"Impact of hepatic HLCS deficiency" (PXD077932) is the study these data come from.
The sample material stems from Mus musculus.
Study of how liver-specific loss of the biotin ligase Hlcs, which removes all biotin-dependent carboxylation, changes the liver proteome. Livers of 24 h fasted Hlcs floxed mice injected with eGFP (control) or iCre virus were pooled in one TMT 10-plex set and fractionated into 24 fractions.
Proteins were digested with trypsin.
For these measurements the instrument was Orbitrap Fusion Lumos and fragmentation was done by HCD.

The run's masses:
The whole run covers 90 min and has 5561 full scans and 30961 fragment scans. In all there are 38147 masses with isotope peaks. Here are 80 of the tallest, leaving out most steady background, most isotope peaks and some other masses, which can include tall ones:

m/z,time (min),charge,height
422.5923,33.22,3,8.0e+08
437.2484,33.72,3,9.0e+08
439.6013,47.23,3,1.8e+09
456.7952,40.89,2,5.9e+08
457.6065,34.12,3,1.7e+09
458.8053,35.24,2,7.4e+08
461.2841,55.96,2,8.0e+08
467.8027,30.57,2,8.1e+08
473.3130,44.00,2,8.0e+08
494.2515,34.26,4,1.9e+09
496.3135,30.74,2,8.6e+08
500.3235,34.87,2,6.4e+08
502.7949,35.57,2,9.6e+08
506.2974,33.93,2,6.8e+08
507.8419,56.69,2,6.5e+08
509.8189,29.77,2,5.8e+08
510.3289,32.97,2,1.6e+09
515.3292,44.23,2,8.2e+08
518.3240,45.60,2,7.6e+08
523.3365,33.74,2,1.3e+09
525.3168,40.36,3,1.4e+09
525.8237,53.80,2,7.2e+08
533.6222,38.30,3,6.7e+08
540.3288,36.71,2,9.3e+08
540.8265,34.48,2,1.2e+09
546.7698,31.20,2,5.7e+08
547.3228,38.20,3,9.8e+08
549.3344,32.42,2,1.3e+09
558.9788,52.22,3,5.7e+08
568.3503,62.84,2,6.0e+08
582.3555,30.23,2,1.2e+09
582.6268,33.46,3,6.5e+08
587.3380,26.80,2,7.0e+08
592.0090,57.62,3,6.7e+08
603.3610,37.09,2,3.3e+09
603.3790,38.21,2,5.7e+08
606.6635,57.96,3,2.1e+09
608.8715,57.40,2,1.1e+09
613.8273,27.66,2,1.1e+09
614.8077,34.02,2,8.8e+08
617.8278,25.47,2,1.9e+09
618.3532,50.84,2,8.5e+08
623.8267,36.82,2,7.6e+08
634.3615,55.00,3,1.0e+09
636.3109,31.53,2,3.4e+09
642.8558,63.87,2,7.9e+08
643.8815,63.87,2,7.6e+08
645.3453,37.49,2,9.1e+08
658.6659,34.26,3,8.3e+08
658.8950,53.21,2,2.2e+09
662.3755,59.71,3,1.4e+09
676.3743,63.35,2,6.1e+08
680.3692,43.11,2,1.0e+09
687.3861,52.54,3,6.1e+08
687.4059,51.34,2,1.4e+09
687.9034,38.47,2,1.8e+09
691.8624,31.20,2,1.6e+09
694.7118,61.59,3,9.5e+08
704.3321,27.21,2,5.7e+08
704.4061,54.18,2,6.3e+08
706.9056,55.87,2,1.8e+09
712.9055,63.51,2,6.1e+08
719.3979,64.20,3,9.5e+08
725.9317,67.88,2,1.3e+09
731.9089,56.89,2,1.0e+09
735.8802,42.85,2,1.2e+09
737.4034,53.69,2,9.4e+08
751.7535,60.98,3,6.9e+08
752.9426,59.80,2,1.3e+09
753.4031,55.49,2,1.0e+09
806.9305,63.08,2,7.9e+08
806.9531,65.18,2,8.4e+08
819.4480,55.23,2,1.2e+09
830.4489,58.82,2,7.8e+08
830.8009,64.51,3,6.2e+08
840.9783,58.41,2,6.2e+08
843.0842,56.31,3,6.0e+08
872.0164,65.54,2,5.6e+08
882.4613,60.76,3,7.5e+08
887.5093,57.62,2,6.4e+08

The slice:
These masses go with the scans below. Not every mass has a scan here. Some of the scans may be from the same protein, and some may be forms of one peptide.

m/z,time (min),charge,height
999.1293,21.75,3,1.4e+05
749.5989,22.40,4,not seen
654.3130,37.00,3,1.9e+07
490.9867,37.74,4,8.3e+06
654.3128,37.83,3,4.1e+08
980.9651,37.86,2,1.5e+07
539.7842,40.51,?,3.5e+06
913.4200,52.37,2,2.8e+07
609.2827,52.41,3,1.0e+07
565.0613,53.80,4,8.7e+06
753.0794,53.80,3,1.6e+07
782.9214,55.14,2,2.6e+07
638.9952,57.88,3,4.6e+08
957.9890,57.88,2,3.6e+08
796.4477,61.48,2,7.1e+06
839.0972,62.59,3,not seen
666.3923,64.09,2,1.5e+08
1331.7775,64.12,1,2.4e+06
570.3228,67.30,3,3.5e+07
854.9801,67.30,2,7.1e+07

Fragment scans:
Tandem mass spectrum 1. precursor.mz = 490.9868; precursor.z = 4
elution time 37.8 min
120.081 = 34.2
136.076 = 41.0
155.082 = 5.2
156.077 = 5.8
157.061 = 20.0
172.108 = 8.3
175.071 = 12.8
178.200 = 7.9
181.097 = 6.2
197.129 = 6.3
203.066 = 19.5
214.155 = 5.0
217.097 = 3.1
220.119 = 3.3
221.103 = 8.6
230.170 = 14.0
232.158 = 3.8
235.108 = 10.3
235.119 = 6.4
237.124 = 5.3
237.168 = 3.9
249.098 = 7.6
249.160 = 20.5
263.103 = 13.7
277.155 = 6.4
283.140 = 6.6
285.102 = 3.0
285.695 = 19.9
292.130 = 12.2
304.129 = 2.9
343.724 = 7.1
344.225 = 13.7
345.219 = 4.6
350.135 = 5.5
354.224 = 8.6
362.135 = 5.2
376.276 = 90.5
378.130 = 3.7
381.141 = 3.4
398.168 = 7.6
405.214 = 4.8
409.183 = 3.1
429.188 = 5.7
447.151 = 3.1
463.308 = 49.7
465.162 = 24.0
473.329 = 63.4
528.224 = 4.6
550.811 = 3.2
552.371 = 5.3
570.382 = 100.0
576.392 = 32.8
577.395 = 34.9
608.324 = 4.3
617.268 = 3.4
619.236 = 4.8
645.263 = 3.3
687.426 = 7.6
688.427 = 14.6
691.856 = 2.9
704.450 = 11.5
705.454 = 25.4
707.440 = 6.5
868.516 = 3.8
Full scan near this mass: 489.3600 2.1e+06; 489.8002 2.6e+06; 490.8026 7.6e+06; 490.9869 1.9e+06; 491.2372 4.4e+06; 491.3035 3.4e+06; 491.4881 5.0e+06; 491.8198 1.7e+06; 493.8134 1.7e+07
Peptide call: SDFDPGQDTYQHPPK(+229.16), confident, 99%
From: Aconitate hydratase, mitochondrial (Aco2, Q99KI0)
Labelled peaks: 120.081 immonium F, 136.076 immonium Y, 155.082 int PG, 175.071 a2, 203.066 b2, 230.170 cleaved tag, 235.108 int DF-CO, 235.119 int HP, 237.168 y2²⁺, 263.103 int DF, 283.140 int PGQ, 285.695 y3²⁺, 292.130 int YQ, 350.135 b3, 354.224 y4²⁺, 376.276 y1, 378.130 int DFD, 398.168 int DPGQ, 429.188 int YQH, 447.151 b4-H2O, 465.162 b4, 473.329 y2, 552.371 y3-H2O, 570.382 y3, 619.236 b6, 691.856 y10-NH3²⁺, 707.440 y4

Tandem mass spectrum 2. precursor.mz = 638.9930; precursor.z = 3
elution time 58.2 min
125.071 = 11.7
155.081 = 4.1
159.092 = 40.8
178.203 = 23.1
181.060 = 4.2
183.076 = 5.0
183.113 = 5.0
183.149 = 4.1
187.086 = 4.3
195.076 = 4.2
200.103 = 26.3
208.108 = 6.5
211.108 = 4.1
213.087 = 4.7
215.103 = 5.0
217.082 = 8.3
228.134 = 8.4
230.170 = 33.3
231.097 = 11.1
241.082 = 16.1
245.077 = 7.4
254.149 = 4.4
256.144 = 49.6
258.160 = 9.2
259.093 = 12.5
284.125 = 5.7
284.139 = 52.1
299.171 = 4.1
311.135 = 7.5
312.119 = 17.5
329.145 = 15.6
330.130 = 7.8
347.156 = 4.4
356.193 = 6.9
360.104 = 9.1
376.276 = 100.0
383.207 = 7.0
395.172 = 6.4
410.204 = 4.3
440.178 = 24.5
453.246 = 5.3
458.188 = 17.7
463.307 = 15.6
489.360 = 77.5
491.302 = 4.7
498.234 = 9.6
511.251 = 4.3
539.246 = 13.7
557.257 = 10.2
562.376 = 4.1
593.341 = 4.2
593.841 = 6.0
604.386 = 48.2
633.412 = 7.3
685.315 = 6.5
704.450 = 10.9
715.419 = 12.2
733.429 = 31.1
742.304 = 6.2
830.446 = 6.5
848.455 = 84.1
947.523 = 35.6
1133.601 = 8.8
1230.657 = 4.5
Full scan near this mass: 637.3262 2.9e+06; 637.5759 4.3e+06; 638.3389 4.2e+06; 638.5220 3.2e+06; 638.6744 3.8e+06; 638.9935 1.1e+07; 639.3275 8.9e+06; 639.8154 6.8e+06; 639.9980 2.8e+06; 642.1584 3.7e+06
Peptide call: EEAQVQPWVDEDLK(+229.16), confident, 99%
From: Iodotyrosine deiodinase 1 (Iyd, Q9DCX8)
Labelled peaks: 159.092 immonium W, 200.103 int AQ, 215.103 int VD, 217.082 int DE-CO, 228.134 int QV, 230.170 cleaved tag, 231.097 a2, 241.082 b2-H2O, 245.077 int DE, 256.144 int PW-CO, 259.093 b2, 284.139 int PW, 299.171 int AQV, 311.135 int EAQ-H2O, 312.119 b3-H2O, 329.145 int EAQ, 330.130 b3, 356.193 int QVQ, 360.104 int DED, 376.276 y1, 383.207 int PWV, 440.178 b4-H2O, 453.246 int QVQP, 458.188 b4, 489.360 y2, 498.234 int PWVD, 539.246 b5-H2O, 557.257 b5, 604.386 y3, 685.315 b6, 715.419 y4-H2O, 733.429 y4, 742.304 int PWVDED, 830.446 y5-H2O, 848.455 y5, 947.523 y6, 1133.601 y7, 1230.657 y8

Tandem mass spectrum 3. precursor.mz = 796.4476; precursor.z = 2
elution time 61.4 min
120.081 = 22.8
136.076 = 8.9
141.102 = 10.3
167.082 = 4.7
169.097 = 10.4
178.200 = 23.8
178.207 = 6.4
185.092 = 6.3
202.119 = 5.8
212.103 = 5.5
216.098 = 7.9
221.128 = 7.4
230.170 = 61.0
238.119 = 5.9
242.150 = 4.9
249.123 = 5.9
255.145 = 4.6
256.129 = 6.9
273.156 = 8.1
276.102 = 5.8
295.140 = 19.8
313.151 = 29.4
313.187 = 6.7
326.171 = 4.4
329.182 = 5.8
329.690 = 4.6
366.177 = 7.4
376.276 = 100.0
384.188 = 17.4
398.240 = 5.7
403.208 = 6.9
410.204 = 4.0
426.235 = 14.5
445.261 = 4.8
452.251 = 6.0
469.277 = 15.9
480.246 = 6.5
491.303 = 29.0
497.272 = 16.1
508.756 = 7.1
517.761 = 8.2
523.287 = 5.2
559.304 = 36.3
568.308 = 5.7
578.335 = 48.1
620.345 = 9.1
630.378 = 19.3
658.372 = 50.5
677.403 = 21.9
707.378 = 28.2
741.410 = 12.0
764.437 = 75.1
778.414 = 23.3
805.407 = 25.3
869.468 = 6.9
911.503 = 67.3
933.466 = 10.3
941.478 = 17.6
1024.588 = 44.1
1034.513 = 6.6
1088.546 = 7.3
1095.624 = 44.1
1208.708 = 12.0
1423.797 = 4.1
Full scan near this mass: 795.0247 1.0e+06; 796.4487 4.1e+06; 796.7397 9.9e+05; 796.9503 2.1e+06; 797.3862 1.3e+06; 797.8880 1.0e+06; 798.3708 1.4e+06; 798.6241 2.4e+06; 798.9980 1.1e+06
Peptide call: APSQLALFSVSDK(+229.16), confident, 99%
From: Bifunctional purine biosynthesis protein ATIC (Atic, Q9CWJ9)
Labelled peaks: 120.081 immonium F, 141.102 a2, 167.082 int PS-H2O, 169.097 b2, 185.092 int PS, 216.098 int SQ, 230.170 cleaved tag, 238.119 b3-H2O, 242.150 int QL, 256.129 b3, 295.140 int PSQ-H2O, 313.151 int PSQ, 313.187 int QLA, 329.182 int SQL, 366.177 b4-H2O, 376.276 y1, 384.188 b4, 426.235 int PSQL, 469.277 a5, 480.246 b5-NH3, 491.303 y2, 497.272 b5, 568.308 b6, 578.335 y3, 677.403 y4, 764.437 y5, 911.503 y6, 1024.588 y7, 1095.624 y8, 1208.708 y9, 1423.797 y11

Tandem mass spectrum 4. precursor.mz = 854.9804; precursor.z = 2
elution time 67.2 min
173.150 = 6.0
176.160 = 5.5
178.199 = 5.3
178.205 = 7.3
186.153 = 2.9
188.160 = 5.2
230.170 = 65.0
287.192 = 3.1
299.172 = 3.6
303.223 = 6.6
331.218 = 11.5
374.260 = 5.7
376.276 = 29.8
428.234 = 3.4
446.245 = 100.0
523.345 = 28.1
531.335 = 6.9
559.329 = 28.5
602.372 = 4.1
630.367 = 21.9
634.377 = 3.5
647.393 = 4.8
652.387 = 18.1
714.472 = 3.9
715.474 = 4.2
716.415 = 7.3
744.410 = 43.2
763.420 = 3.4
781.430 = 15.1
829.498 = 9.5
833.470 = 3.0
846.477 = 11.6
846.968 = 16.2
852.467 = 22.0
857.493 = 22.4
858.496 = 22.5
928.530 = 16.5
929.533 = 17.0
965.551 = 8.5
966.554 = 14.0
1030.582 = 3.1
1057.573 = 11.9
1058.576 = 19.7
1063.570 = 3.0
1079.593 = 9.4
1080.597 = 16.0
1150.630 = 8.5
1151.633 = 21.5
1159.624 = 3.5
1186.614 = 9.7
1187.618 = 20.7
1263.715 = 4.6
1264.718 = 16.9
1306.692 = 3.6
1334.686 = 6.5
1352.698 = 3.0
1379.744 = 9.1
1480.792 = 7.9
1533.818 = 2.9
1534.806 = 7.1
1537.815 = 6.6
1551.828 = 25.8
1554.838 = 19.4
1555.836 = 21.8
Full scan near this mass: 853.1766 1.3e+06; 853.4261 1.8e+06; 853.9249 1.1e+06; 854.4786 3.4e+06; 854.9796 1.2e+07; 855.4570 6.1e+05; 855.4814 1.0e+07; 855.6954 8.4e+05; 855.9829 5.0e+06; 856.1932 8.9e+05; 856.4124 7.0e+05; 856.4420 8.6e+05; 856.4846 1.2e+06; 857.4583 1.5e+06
Peptide call: (+229.16)-TDIANLAEEFK(+229.16), confident, 99%
From: Aconitate hydratase, mitochondrial (Aco2, Q99KI0)
Labelled peaks: 230.170 cleaved tag, 299.172 int IAN, 303.223 a1, 331.218 b1, 376.276 y1, 428.234 b2-H2O, 446.245 b2, 523.345 y2, 531.335 a3, 559.329 b3, 602.372 a4, 630.367 b4, 634.377 y3-H2O, 652.387 y3, 716.415 a5, 744.410 b5, 763.420 y4-H2O, 781.430 y4, 829.498 a6, 852.467 y5, 857.493 b6, 858.496 b6 iso1, 928.530 b7, 929.533 b7 iso1, 965.551 y6, 1057.573 b8, 1079.593 y7, 1150.630 y8, 1186.614 b9, 1263.715 y9

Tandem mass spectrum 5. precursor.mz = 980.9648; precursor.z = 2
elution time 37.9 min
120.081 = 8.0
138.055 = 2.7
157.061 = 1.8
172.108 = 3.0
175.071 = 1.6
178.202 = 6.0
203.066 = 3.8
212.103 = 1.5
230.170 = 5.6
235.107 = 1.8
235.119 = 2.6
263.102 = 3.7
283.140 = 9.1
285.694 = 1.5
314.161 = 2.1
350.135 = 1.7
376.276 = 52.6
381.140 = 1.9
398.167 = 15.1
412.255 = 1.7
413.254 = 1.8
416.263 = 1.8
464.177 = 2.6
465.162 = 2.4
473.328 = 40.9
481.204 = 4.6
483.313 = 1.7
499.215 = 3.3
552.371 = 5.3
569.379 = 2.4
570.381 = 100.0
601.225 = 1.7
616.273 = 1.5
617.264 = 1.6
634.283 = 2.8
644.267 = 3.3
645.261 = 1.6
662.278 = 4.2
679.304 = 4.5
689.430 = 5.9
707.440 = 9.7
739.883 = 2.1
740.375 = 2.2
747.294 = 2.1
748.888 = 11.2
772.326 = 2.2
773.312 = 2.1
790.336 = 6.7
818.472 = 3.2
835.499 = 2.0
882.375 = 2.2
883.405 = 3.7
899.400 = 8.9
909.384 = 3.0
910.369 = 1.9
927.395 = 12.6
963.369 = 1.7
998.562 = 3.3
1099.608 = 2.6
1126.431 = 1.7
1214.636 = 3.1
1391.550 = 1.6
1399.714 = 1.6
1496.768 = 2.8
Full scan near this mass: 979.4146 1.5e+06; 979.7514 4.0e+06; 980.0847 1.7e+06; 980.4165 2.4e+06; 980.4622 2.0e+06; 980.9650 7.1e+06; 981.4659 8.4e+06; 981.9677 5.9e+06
Same neutral mass as scan 1, in a different charge state and at about the same time. The peaks in common include scan 1's b2, b3, b4, y1, y2, y3 and y4.
Peptide call: SDFDPGQDTYQHPPK(+229.16), confident, 99%
From: Aconitate hydratase, mitochondrial (Aco2, Q99KI0)
Labelled peaks: 120.081 immonium F, 175.071 a2, 203.066 b2, 230.170 cleaved tag, 235.107 int DF-CO, 235.119 int HP, 263.102 int DF, 283.140 int PGQ, 350.135 b3, 376.276 y1, 398.167 int DPGQ, 465.162 b4, 473.328 y2, 499.215 int PGQDT, 552.371 y3-H2O, 570.381 y3, 601.225 b6-H2O, 662.278 int PGQDTY, 689.430 y4-H2O, 707.440 y4, 739.883 y11-H2O²⁺, 740.375 y11-NH3²⁺, 747.294 b7, 748.888 y11²⁺, 818.472 y5-NH3, 835.499 y5, 963.369 b9, 998.562 y6, 1099.608 y7, 1126.431 b10, 1214.636 y8, 1391.550 b12, 1399.714 y10, 1496.768 y11

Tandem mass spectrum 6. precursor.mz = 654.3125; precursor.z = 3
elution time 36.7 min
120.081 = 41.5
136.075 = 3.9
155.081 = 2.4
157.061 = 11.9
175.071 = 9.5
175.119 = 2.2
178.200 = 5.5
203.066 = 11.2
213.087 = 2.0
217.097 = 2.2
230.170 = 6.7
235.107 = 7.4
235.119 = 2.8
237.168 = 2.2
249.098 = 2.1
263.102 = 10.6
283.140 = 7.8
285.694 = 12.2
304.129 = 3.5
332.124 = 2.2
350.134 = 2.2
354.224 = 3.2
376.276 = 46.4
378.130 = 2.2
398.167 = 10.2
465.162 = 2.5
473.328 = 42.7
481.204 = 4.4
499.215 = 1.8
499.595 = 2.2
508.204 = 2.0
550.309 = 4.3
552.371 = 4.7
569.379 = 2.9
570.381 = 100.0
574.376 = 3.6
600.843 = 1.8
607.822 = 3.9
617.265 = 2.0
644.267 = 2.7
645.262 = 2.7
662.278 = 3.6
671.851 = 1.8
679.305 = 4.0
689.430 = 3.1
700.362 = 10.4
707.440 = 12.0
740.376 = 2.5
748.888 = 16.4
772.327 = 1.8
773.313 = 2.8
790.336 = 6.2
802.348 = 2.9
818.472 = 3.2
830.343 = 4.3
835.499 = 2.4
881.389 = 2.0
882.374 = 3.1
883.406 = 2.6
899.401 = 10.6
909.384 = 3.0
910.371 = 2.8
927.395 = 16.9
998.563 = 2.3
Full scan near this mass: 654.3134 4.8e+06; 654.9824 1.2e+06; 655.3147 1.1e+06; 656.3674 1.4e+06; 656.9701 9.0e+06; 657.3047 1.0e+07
The same neutral mass as scan 5, in a different charge state. Shared peaks include that scan's b4, y1, y2, y3, y4, y5, y6 and y11²⁺.
Peptide call: SDFDPGQDTYQHPPK(+229.16), confident, 99%
From: Aconitate hydratase, mitochondrial (Aco2, Q99KI0)
Labelled peaks: 120.081 immonium F, 136.075 immonium Y, 155.081 int PG, 175.071 a2, 203.066 b2, 213.087 int DP, 230.170 cleaved tag, 235.107 int DF-CO, 235.119 int HP, 237.168 y2²⁺, 263.102 int DF, 283.140 int PGQ, 285.694 y3²⁺, 332.124 b3-H2O, 350.134 b3, 354.224 y4²⁺, 376.276 y1, 378.130 int DFD, 398.167 int DPGQ, 465.162 b4, 473.328 y2, 499.215 int PGQDT, 508.204 int QDTY, 550.309 y7²⁺, 552.371 y3-H2O, 570.381 y3, 607.822 y8²⁺, 662.278 int PGQDTY, 671.851 y9²⁺, 689.430 y4-H2O, 700.362 y10²⁺, 707.440 y4, 740.376 y11-NH3²⁺, 748.888 y11²⁺, 818.472 y5-NH3, 835.499 y5, 998.563 y6

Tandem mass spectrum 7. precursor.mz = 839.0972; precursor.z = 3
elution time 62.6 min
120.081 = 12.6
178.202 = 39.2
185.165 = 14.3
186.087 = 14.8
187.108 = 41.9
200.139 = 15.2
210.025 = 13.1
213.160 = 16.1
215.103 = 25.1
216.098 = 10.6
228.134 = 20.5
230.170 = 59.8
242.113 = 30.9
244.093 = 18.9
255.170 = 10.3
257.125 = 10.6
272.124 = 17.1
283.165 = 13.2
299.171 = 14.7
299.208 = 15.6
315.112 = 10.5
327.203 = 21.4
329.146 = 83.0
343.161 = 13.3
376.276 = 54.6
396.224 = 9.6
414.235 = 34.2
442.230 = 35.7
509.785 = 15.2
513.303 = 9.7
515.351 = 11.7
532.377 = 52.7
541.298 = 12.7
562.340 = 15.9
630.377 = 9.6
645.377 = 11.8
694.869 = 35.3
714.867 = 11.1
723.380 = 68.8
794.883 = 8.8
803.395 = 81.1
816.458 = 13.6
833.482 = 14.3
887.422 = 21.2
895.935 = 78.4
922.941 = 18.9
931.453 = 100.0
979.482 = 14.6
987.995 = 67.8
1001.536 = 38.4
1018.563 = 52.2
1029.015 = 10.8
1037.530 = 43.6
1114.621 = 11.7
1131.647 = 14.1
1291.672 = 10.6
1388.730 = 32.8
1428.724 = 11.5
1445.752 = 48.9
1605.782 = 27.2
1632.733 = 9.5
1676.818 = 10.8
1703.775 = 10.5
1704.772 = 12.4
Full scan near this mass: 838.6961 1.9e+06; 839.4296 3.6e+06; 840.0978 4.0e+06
Peptide call: DVGGIVLANAC(+57.02)GPC(+57.02)IGQWDRK(+229.16), confident, 99%
From: Aconitate hydratase, mitochondrial (Aco2, Q99KI0)
Labelled peaks: 185.165 int IV-CO, 186.087 int AN, 187.108 a2, 213.160 int IV, 215.103 b2, 228.134 int GGI, 230.170 cleaved tag, 257.125 int ANA, 272.124 b3, 299.171 int LAN, 315.112 int C(+57.02)GP, 327.203 int VGGI, 329.146 b4, 376.276 y1, 414.235 a5, 442.230 b5, 509.785 y6²⁺, 513.303 a6, 515.351 y2-NH3, 532.377 y2, 541.298 b6, 630.377 y3-NH3, 694.869 y9²⁺, 714.867 y10-NH3²⁺, 723.380 y10²⁺, 794.883 y11-NH3²⁺, 803.395 y11²⁺, 816.458 y4-NH3, 833.482 y4, 887.422 y13-NH3²⁺, 895.935 y13²⁺, 922.941 y14-NH3²⁺, 931.453 y14²⁺, 979.482 y15-NH3²⁺, 987.995 y15²⁺, 1001.536 y6-NH3, 1018.563 y6, 1029.015 y16-NH3²⁺, 1037.530 y16²⁺, 1114.621 y7-NH3, 1131.647 y7, 1291.672 y8, 1388.730 y9, 1428.724 y10-NH3, 1445.752 y10, 1605.782 y11, 1676.818 y12

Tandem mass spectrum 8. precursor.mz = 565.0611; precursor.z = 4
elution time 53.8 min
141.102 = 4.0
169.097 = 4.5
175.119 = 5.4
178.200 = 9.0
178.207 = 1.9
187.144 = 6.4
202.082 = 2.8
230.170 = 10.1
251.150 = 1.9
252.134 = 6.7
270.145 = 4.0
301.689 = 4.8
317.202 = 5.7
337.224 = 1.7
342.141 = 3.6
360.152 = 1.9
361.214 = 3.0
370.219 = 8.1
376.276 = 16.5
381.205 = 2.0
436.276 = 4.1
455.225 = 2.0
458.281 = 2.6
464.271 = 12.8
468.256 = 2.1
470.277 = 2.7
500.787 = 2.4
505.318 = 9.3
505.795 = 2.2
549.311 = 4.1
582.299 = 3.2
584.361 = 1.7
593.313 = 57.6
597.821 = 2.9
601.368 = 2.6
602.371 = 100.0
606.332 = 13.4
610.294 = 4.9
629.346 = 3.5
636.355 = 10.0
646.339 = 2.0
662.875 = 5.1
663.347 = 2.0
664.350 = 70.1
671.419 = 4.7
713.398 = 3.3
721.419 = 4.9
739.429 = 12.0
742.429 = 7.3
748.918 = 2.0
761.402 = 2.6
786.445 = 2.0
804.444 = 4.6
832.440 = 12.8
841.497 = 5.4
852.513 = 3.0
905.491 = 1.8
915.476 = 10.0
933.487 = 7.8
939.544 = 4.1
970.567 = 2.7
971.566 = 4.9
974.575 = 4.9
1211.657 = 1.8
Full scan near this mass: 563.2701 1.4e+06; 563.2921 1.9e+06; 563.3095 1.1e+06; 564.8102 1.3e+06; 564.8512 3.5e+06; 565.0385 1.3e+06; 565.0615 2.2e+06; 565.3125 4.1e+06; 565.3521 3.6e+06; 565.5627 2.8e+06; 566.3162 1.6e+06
Peptide call: (+229.16)-SFEAPATINSASLHPEK(+229.16), confident, 99%
From: Serine-threonine kinase receptor-associated protein (Strap, Q9Z1Z2)
Labelled peaks: 141.102 int AP-CO, 169.097 int AP, 202.082 int NS, 230.170 cleaved tag, 251.150 int LH, 252.134 int PAT-H2O, 270.145 int PAT, 301.689 y3²⁺, 317.202 b1, 360.152 int NSAS, 361.214 y4-H2O²⁺, 370.219 y4²⁺, 376.276 y1, 436.276 a2, 464.271 b2, 470.277 y6²⁺, 505.318 y2, 505.795 y7²⁺, 549.311 y8²⁺, 584.361 y3-H2O, 593.313 b3, 597.821 y9-NH3²⁺, 602.371 y3, 606.332 y9²⁺, 636.355 a4, 646.339 b4-H2O, 662.875 y10²⁺, 664.350 b4, 713.398 y11²⁺, 721.419 y4-H2O, 739.429 y4, 748.918 y12²⁺, 761.402 b5, 804.444 a6, 832.440 b6, 852.513 y5, 905.491 a7, 915.476 b7-H2O, 933.487 b7, 939.544 y6, 1211.657 y9

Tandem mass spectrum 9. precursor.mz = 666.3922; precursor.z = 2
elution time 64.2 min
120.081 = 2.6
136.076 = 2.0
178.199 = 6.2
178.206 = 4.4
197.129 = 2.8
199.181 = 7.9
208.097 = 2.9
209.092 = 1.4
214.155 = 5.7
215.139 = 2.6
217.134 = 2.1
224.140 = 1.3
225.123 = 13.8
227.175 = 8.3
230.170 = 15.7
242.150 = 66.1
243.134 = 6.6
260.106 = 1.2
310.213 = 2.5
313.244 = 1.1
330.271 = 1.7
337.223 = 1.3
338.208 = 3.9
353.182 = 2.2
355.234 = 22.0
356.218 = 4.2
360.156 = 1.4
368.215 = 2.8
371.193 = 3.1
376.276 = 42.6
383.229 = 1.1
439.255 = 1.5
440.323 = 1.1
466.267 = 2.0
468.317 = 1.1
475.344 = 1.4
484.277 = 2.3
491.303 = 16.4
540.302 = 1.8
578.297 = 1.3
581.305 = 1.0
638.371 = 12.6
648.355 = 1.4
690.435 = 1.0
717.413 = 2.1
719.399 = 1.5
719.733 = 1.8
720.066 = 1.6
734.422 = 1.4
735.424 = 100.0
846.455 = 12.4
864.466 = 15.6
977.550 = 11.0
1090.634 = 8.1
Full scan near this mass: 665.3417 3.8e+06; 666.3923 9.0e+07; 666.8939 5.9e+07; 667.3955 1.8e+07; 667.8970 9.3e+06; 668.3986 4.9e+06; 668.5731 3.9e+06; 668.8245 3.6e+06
Peptide call: LQLLEPFDK(+229.16), confident, 99%
From: Aconitate hydratase, mitochondrial (Aco2, Q99KI0)
Labelled peaks: 120.081 immonium F, 199.181 int LL-CO, 214.155 a2, 215.139 int LE-CO, 224.140 b2-H2O, 225.123 b2-NH3, 227.175 int LL, 230.170 cleaved tag, 242.150 b2, 243.134 int LE, 337.223 b3-H2O, 338.208 b3-NH3, 355.234 b3, 356.218 int LLE, 360.156 int PFD, 368.215 y4²⁺, 376.276 y1, 440.323 a4, 468.317 b4, 484.277 int QLLE, 491.303 y2, 638.371 y3, 717.413 y4-H2O, 735.424 y4, 846.455 y5-H2O, 864.466 y5, 977.550 y6, 1090.634 y7

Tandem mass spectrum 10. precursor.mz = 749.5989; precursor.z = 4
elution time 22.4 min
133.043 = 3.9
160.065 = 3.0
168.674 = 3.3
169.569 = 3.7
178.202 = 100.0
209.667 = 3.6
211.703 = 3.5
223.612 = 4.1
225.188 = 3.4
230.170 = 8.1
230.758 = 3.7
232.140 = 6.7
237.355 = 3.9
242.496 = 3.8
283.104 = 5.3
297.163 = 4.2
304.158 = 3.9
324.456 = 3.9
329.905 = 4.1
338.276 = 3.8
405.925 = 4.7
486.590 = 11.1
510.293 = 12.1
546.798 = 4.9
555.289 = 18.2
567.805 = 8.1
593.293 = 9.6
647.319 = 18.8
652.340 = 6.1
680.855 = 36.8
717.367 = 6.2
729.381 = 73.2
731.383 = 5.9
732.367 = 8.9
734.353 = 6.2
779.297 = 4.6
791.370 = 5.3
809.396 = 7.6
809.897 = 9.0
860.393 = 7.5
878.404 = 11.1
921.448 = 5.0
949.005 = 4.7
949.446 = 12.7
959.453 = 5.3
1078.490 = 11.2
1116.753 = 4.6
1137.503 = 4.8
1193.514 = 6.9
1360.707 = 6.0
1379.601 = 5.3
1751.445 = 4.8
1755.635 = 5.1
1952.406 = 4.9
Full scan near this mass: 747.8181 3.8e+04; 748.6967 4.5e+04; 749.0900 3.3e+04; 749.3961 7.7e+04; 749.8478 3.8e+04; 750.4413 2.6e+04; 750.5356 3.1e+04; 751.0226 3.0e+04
Peptide call: (+229.16)-QSSDSGSAEN(+0.98)GQC(+57.02)PPEDSSAGANRK(+229.16), fairly confident, 90%
From: Zinc phosphodiesterase ELAC protein 2 (Elac2, Q80Y81)
Labelled peaks: 133.043 immonium C(cam), 230.170 cleaved tag, 486.590 y12³⁺, 510.293 y8²⁺, 567.805 y9²⁺, 647.319 b4, 680.855 y11²⁺, 729.381 y12²⁺, 734.353 b5, 791.370 b6, 809.396 y13²⁺, 809.897 y13²⁺ iso1, 860.393 b7-H2O, 878.404 b7, 921.448 a8, 949.446 b8, 959.453 y16²⁺, 1078.490 b9, 1193.514 b10, 1360.707 y11

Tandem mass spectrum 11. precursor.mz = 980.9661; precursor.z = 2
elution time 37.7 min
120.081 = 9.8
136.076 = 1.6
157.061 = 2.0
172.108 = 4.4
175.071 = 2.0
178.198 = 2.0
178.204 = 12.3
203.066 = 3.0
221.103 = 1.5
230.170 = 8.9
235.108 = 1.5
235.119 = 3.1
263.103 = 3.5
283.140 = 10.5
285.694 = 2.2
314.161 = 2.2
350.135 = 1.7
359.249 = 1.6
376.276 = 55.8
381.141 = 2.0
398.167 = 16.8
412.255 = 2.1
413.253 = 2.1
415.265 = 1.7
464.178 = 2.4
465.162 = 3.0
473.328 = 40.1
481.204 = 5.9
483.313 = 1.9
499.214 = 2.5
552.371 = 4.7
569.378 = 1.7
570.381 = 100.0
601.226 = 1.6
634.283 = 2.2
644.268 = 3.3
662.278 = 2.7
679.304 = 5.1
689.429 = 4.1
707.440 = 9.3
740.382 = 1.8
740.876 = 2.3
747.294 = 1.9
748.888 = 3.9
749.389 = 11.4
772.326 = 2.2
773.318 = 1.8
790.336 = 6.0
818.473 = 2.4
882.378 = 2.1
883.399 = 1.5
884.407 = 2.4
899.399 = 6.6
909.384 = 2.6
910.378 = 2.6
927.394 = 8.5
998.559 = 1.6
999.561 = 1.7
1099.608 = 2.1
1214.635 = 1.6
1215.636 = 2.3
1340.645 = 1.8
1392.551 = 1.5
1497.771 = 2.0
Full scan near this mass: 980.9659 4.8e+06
The same neutral mass as scan 1, at another charge and at about the same time. Shared peaks include scan 1's b2, b3, b4, y1, y2, y3 and y4.
Peptide call: SDFDPGQDTYQHPPK(+229.16), confident, 99%
From: Aconitate hydratase, mitochondrial (Aco2, Q99KI0)
Labelled peaks: 120.081 immonium F, 136.076 immonium Y, 175.071 a2, 203.066 b2, 230.170 cleaved tag, 235.108 int DF-CO, 235.119 int HP, 263.103 int DF, 283.140 int PGQ, 350.135 b3, 359.249 y1-NH3, 376.276 y1, 398.167 int DPGQ, 465.162 b4, 473.328 y2, 499.214 int PGQDT, 552.371 y3-H2O, 570.381 y3, 601.226 b6-H2O, 662.278 int PGQDTY, 689.429 y4-H2O, 707.440 y4, 747.294 b7, 748.888 y11²⁺, 818.473 y5-NH3, 998.559 y6, 999.561 y6 iso1, 1099.608 y7, 1214.635 y8, 1215.636 y8 iso1

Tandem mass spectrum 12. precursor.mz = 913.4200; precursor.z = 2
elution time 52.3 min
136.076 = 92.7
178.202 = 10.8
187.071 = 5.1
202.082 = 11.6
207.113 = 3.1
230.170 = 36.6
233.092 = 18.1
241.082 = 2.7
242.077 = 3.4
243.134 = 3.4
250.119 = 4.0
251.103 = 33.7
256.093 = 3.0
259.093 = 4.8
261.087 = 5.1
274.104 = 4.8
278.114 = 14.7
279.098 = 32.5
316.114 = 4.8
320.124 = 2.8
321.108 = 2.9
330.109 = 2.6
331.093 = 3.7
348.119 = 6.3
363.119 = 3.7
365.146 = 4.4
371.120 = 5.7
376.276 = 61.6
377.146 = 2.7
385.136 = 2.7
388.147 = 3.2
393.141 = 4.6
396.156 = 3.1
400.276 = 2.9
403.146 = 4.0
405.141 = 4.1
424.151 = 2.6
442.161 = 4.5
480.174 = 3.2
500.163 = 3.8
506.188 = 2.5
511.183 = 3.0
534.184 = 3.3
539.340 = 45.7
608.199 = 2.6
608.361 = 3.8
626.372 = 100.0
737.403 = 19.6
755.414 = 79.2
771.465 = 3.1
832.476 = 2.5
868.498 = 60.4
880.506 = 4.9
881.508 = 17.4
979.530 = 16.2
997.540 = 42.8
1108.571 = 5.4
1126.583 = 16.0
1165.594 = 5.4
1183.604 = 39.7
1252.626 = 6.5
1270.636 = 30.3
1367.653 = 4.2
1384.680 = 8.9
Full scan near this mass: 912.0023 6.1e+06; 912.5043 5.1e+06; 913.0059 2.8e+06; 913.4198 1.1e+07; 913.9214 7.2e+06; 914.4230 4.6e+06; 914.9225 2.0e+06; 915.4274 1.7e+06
Peptide call: YDYNSGEELESYK(+229.16), confident, 99%
From: Serine-threonine kinase receptor-associated protein (Strap, Q9Z1Z2)
Labelled peaks: 136.076 immonium Y, 187.071 int GE, 202.082 int NS, 230.170 cleaved tag, 241.082 int EE-H2O, 243.134 int EL, 250.119 int YN-CO, 251.103 a2, 256.093 int SGE-H2O, 259.093 int EE, 261.087 b2-H2O, 274.104 int SGE, 278.114 int YN, 279.098 b2, 316.114 int GEE, 365.146 int YNS, 376.276 y1, 388.147 int NSGE, 393.141 int DYN, 403.146 int SGEE, 424.151 b3-H2O, 442.161 b3, 480.174 int DYNS, 539.340 y2, 608.361 y3-H2O, 626.372 y3, 737.403 y4-H2O, 755.414 y4, 868.498 y5, 979.530 y6-H2O, 997.540 y6, 1108.571 y7-H2O, 1126.583 y7, 1165.594 y8-H2O, 1183.604 y8, 1252.626 y9-H2O, 1270.636 y9, 1367.653 y10-NH3, 1384.680 y10

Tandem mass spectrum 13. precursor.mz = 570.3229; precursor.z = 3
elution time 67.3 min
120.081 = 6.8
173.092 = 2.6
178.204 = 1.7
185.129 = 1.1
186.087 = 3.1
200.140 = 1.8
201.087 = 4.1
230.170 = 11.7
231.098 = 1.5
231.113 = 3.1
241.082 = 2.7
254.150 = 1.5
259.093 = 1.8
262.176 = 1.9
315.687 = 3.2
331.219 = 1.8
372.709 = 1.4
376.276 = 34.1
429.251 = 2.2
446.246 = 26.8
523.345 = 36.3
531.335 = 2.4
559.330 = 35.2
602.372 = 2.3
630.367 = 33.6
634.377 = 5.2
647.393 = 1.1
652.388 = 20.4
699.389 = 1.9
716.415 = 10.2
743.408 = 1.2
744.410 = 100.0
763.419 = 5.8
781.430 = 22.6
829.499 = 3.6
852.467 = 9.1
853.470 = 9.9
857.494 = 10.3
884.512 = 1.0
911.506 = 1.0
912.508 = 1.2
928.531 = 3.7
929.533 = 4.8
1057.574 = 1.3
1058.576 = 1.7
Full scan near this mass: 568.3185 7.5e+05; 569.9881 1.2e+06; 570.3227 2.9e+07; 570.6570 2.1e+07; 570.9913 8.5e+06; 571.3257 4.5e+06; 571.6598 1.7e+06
The same neutral mass as scan 4, in a different charge state and at about the same time. Shared peaks include that scan's b6, b7, b8, y1, y2, y3, y4 and y5.
Peptide call: (+229.16)-TDIANLAEEFK(+229.16), confident, 99%
From: Aconitate hydratase, mitochondrial (Aco2, Q99KI0)
Labelled peaks: 120.081 immonium F, 173.092 int AE-CO, 185.129 int IA, 186.087 int AN, 201.087 int AE, 230.170 cleaved tag, 231.098 int EE-CO, 241.082 int EE-H2O, 259.093 int EE, 262.176 y2²⁺, 331.219 b1, 376.276 y1, 446.246 b2, 523.345 y2, 531.335 a3, 559.330 b3, 602.372 a4, 630.367 b4, 634.377 y3-H2O, 652.388 y3, 716.415 a5, 744.410 b5, 763.419 y4-H2O, 781.430 y4, 829.499 a6, 852.467 y5, 853.470 y5 iso1, 857.494 b6, 911.506 b7-NH3, 912.508 b7-NH3 iso1, 928.531 b7, 1057.574 b8

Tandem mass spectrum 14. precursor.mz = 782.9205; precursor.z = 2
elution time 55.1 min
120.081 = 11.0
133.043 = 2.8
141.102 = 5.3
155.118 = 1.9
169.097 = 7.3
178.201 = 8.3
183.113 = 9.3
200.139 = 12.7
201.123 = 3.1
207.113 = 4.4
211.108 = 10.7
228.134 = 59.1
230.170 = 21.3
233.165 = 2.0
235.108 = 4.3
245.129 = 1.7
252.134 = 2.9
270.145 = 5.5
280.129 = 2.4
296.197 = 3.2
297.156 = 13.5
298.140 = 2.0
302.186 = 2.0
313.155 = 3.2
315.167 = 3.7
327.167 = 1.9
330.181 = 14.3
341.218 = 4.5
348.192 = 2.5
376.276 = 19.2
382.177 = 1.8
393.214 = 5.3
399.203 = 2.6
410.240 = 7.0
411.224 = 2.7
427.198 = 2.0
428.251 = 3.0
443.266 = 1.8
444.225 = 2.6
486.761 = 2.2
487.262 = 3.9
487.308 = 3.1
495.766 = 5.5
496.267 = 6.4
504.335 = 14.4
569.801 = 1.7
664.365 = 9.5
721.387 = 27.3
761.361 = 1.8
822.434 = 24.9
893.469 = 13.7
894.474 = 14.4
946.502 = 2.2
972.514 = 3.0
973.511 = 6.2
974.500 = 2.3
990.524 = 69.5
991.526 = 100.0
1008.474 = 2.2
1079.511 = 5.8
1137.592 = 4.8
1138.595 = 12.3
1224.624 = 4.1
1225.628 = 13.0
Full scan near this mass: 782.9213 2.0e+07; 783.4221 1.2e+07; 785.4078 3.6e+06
Peptide call: LNISFPATGC(+57.02)QK(+229.16), confident, 99%
From: Small ribosomal subunit protein eS6 (Rps6, P62754)
Labelled peaks: 120.081 immonium F, 133.043 immonium C(cam), 141.102 int PA-CO, 169.097 int PA, 183.113 int IS-H2O, 200.139 a2, 201.123 int IS, 207.113 int SF-CO, 211.108 b2-NH3, 228.134 b2, 230.170 cleaved tag, 235.108 int SF, 245.129 int FP, 252.134 int PAT-H2O, 270.145 int PAT, 297.156 int NIS-H2O, 315.167 int NIS, 327.167 int PATG, 330.181 int ISF-H2O, 341.218 b3, 348.192 int ISF, 376.276 y1, 410.240 b4-H2O, 411.224 b4-NH3, 428.251 b4, 486.761 y7-H2O²⁺, 487.308 y2-NH3, 495.766 y7²⁺, 496.267 y7²⁺ iso1, 504.335 y2, 664.365 y3, 721.387 y4, 822.434 y5, 893.469 y6, 894.474 y6 iso1, 972.514 y7-H2O, 990.524 y7, 1137.592 y8, 1224.624 y9

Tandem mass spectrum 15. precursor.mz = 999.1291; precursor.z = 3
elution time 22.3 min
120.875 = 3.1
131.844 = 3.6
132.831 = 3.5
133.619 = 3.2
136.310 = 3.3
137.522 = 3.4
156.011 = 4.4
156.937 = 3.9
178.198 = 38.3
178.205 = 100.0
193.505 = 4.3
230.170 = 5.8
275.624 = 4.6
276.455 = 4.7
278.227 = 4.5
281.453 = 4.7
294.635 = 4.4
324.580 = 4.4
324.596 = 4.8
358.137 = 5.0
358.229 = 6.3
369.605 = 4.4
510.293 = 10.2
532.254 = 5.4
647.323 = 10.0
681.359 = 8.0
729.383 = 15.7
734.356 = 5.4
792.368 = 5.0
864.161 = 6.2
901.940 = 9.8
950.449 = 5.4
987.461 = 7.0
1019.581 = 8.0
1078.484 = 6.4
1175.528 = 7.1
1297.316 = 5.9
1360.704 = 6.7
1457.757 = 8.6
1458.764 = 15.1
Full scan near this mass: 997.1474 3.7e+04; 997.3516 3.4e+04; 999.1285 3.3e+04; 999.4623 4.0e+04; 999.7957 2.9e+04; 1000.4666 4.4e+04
The same neutral mass as scan 10, at another charge and at about the same time. Shared peaks include that scan's b4, b5, b9, y8²⁺, y11 and y12²⁺.
Peptide call: (+229.16)-QSSDSGSAEN(+0.98)GQC(+57.02)PPEDSSAGANRK(+229.16), fairly confident, 90%
From: Zinc phosphodiesterase ELAC protein 2 (Elac2, Q80Y81)
Labelled peaks: 230.170 cleaved tag, 358.229 b1, 510.293 y8²⁺, 647.323 b4, 729.383 y12²⁺, 734.356 b5, 901.940 y15²⁺, 950.449 y16-H2O²⁺, 1019.581 y8, 1078.484 b9, 1360.704 y11, 1457.757 y12, 1458.764 y12 iso1

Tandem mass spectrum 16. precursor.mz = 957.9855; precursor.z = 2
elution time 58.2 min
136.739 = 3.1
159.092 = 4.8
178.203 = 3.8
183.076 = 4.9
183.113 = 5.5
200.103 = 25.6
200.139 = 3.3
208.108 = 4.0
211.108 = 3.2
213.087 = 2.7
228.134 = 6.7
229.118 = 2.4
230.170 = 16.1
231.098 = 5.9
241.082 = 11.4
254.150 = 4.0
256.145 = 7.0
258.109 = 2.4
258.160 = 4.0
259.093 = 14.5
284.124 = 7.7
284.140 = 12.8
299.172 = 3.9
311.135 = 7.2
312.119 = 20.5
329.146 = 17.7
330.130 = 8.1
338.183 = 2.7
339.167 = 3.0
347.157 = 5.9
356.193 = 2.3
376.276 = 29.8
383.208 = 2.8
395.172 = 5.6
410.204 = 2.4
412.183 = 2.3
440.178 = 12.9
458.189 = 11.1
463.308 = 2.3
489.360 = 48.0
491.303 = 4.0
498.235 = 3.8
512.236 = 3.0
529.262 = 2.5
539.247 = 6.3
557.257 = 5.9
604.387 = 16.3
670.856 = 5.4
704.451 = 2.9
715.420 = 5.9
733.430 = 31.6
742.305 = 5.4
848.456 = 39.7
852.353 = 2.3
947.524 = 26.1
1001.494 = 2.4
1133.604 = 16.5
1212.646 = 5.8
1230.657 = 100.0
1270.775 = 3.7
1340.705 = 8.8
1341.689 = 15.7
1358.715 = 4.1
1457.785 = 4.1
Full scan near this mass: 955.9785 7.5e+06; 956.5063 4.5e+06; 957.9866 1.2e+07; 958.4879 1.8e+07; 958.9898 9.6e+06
The same neutral mass as scan 2, at another charge and at about the same time. Shared peaks include scan 2's y1, y2, y3, y4, y5, y6, y7 and y8.
Peptide call: EEAQVQPWVDEDLK(+229.16), confident, 99%
From: Iodotyrosine deiodinase 1 (Iyd, Q9DCX8)
Labelled peaks: 159.092 immonium W, 200.103 int AQ, 200.139 int QV-CO, 228.134 int QV, 229.118 int DL, 230.170 cleaved tag, 231.098 a2, 241.082 b2-H2O, 256.145 int PW-CO, 259.093 b2, 284.140 int PW, 299.172 int AQV, 311.135 int EAQ-H2O, 312.119 b3-H2O, 329.146 int EAQ, 330.130 b3, 356.193 int QVQ, 376.276 y1, 383.208 int PWV, 440.178 b4-H2O, 458.189 b4, 489.360 y2, 498.235 int PWVD, 529.262 a5, 539.247 b5-H2O, 557.257 b5, 604.387 y3, 670.856 y9-H2O²⁺, 715.420 y4-H2O, 733.430 y4, 742.305 int PWVDED, 848.456 y5, 947.524 y6, 1133.604 y7, 1212.646 y8-H2O, 1230.657 y8, 1340.705 y9-H2O, 1341.689 y9-NH3, 1358.715 y9, 1457.785 y10

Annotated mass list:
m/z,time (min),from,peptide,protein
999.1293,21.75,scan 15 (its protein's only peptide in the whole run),(+229.16)-QSSDSGSAEN(+0.98)GQC(+57.02)PPEDSSAGANRK(+229.16),Elac2 (rests on one peptide)
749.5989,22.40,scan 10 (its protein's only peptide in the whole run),(+229.16)-QSSDSGSAEN(+0.98)GQC(+57.02)PPEDSSAGANRK(+229.16),Elac2 (rests on one peptide)
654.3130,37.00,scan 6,SDFDPGQDTYQHPPK(+229.16),Aco2
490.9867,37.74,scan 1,SDFDPGQDTYQHPPK(+229.16),Aco2
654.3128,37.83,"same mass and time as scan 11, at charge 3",SDFDPGQDTYQHPPK(+229.16),Aco2
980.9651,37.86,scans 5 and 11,SDFDPGQDTYQHPPK(+229.16),Aco2
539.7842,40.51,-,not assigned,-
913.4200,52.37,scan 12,YDYNSGEELESYK(+229.16),Strap
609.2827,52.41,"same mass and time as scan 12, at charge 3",YDYNSGEELESYK(+229.16),Strap
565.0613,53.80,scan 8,(+229.16)-SFEAPATINSASLHPEK(+229.16),Strap
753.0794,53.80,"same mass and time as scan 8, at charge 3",(+229.16)-SFEAPATINSASLHPEK(+229.16),Strap
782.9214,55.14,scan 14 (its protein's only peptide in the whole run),LNISFPATGC(+57.02)QK(+229.16),Rps6 (rests on one peptide)
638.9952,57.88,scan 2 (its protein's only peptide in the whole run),EEAQVQPWVDEDLK(+229.16),Iyd (rests on one peptide)
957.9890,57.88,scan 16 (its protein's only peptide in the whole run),EEAQVQPWVDEDLK(+229.16),Iyd (rests on one peptide)
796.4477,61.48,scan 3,APSQLALFSVSDK(+229.16),Atic
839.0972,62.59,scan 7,DVGGIVLANAC(+57.02)GPC(+57.02)IGQWDRK(+229.16),Aco2
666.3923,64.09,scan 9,LQLLEPFDK(+229.16),Aco2
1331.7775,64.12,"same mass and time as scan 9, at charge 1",LQLLEPFDK(+229.16),Aco2
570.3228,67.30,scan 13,(+229.16)-TDIANLAEEFK(+229.16),Aco2
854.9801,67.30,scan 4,(+229.16)-TDIANLAEEFK(+229.16),Aco2

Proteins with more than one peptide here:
- Scans 1, 4, 5, 6, 7, 9, 11 and 13: 4 peptides of Aconitate hydratase, mitochondrial (Aco2, Q99KI0). These scans cover residues 313-323, 438-458, 535-549 and 565-573 of its 780 residues.
- Scans 8 and 12: 2 peptides of Serine-threonine kinase receptor-associated protein (Strap, Q9Z1Z2). These scans cover residues 219-235 and 250-262 of its 350 residues.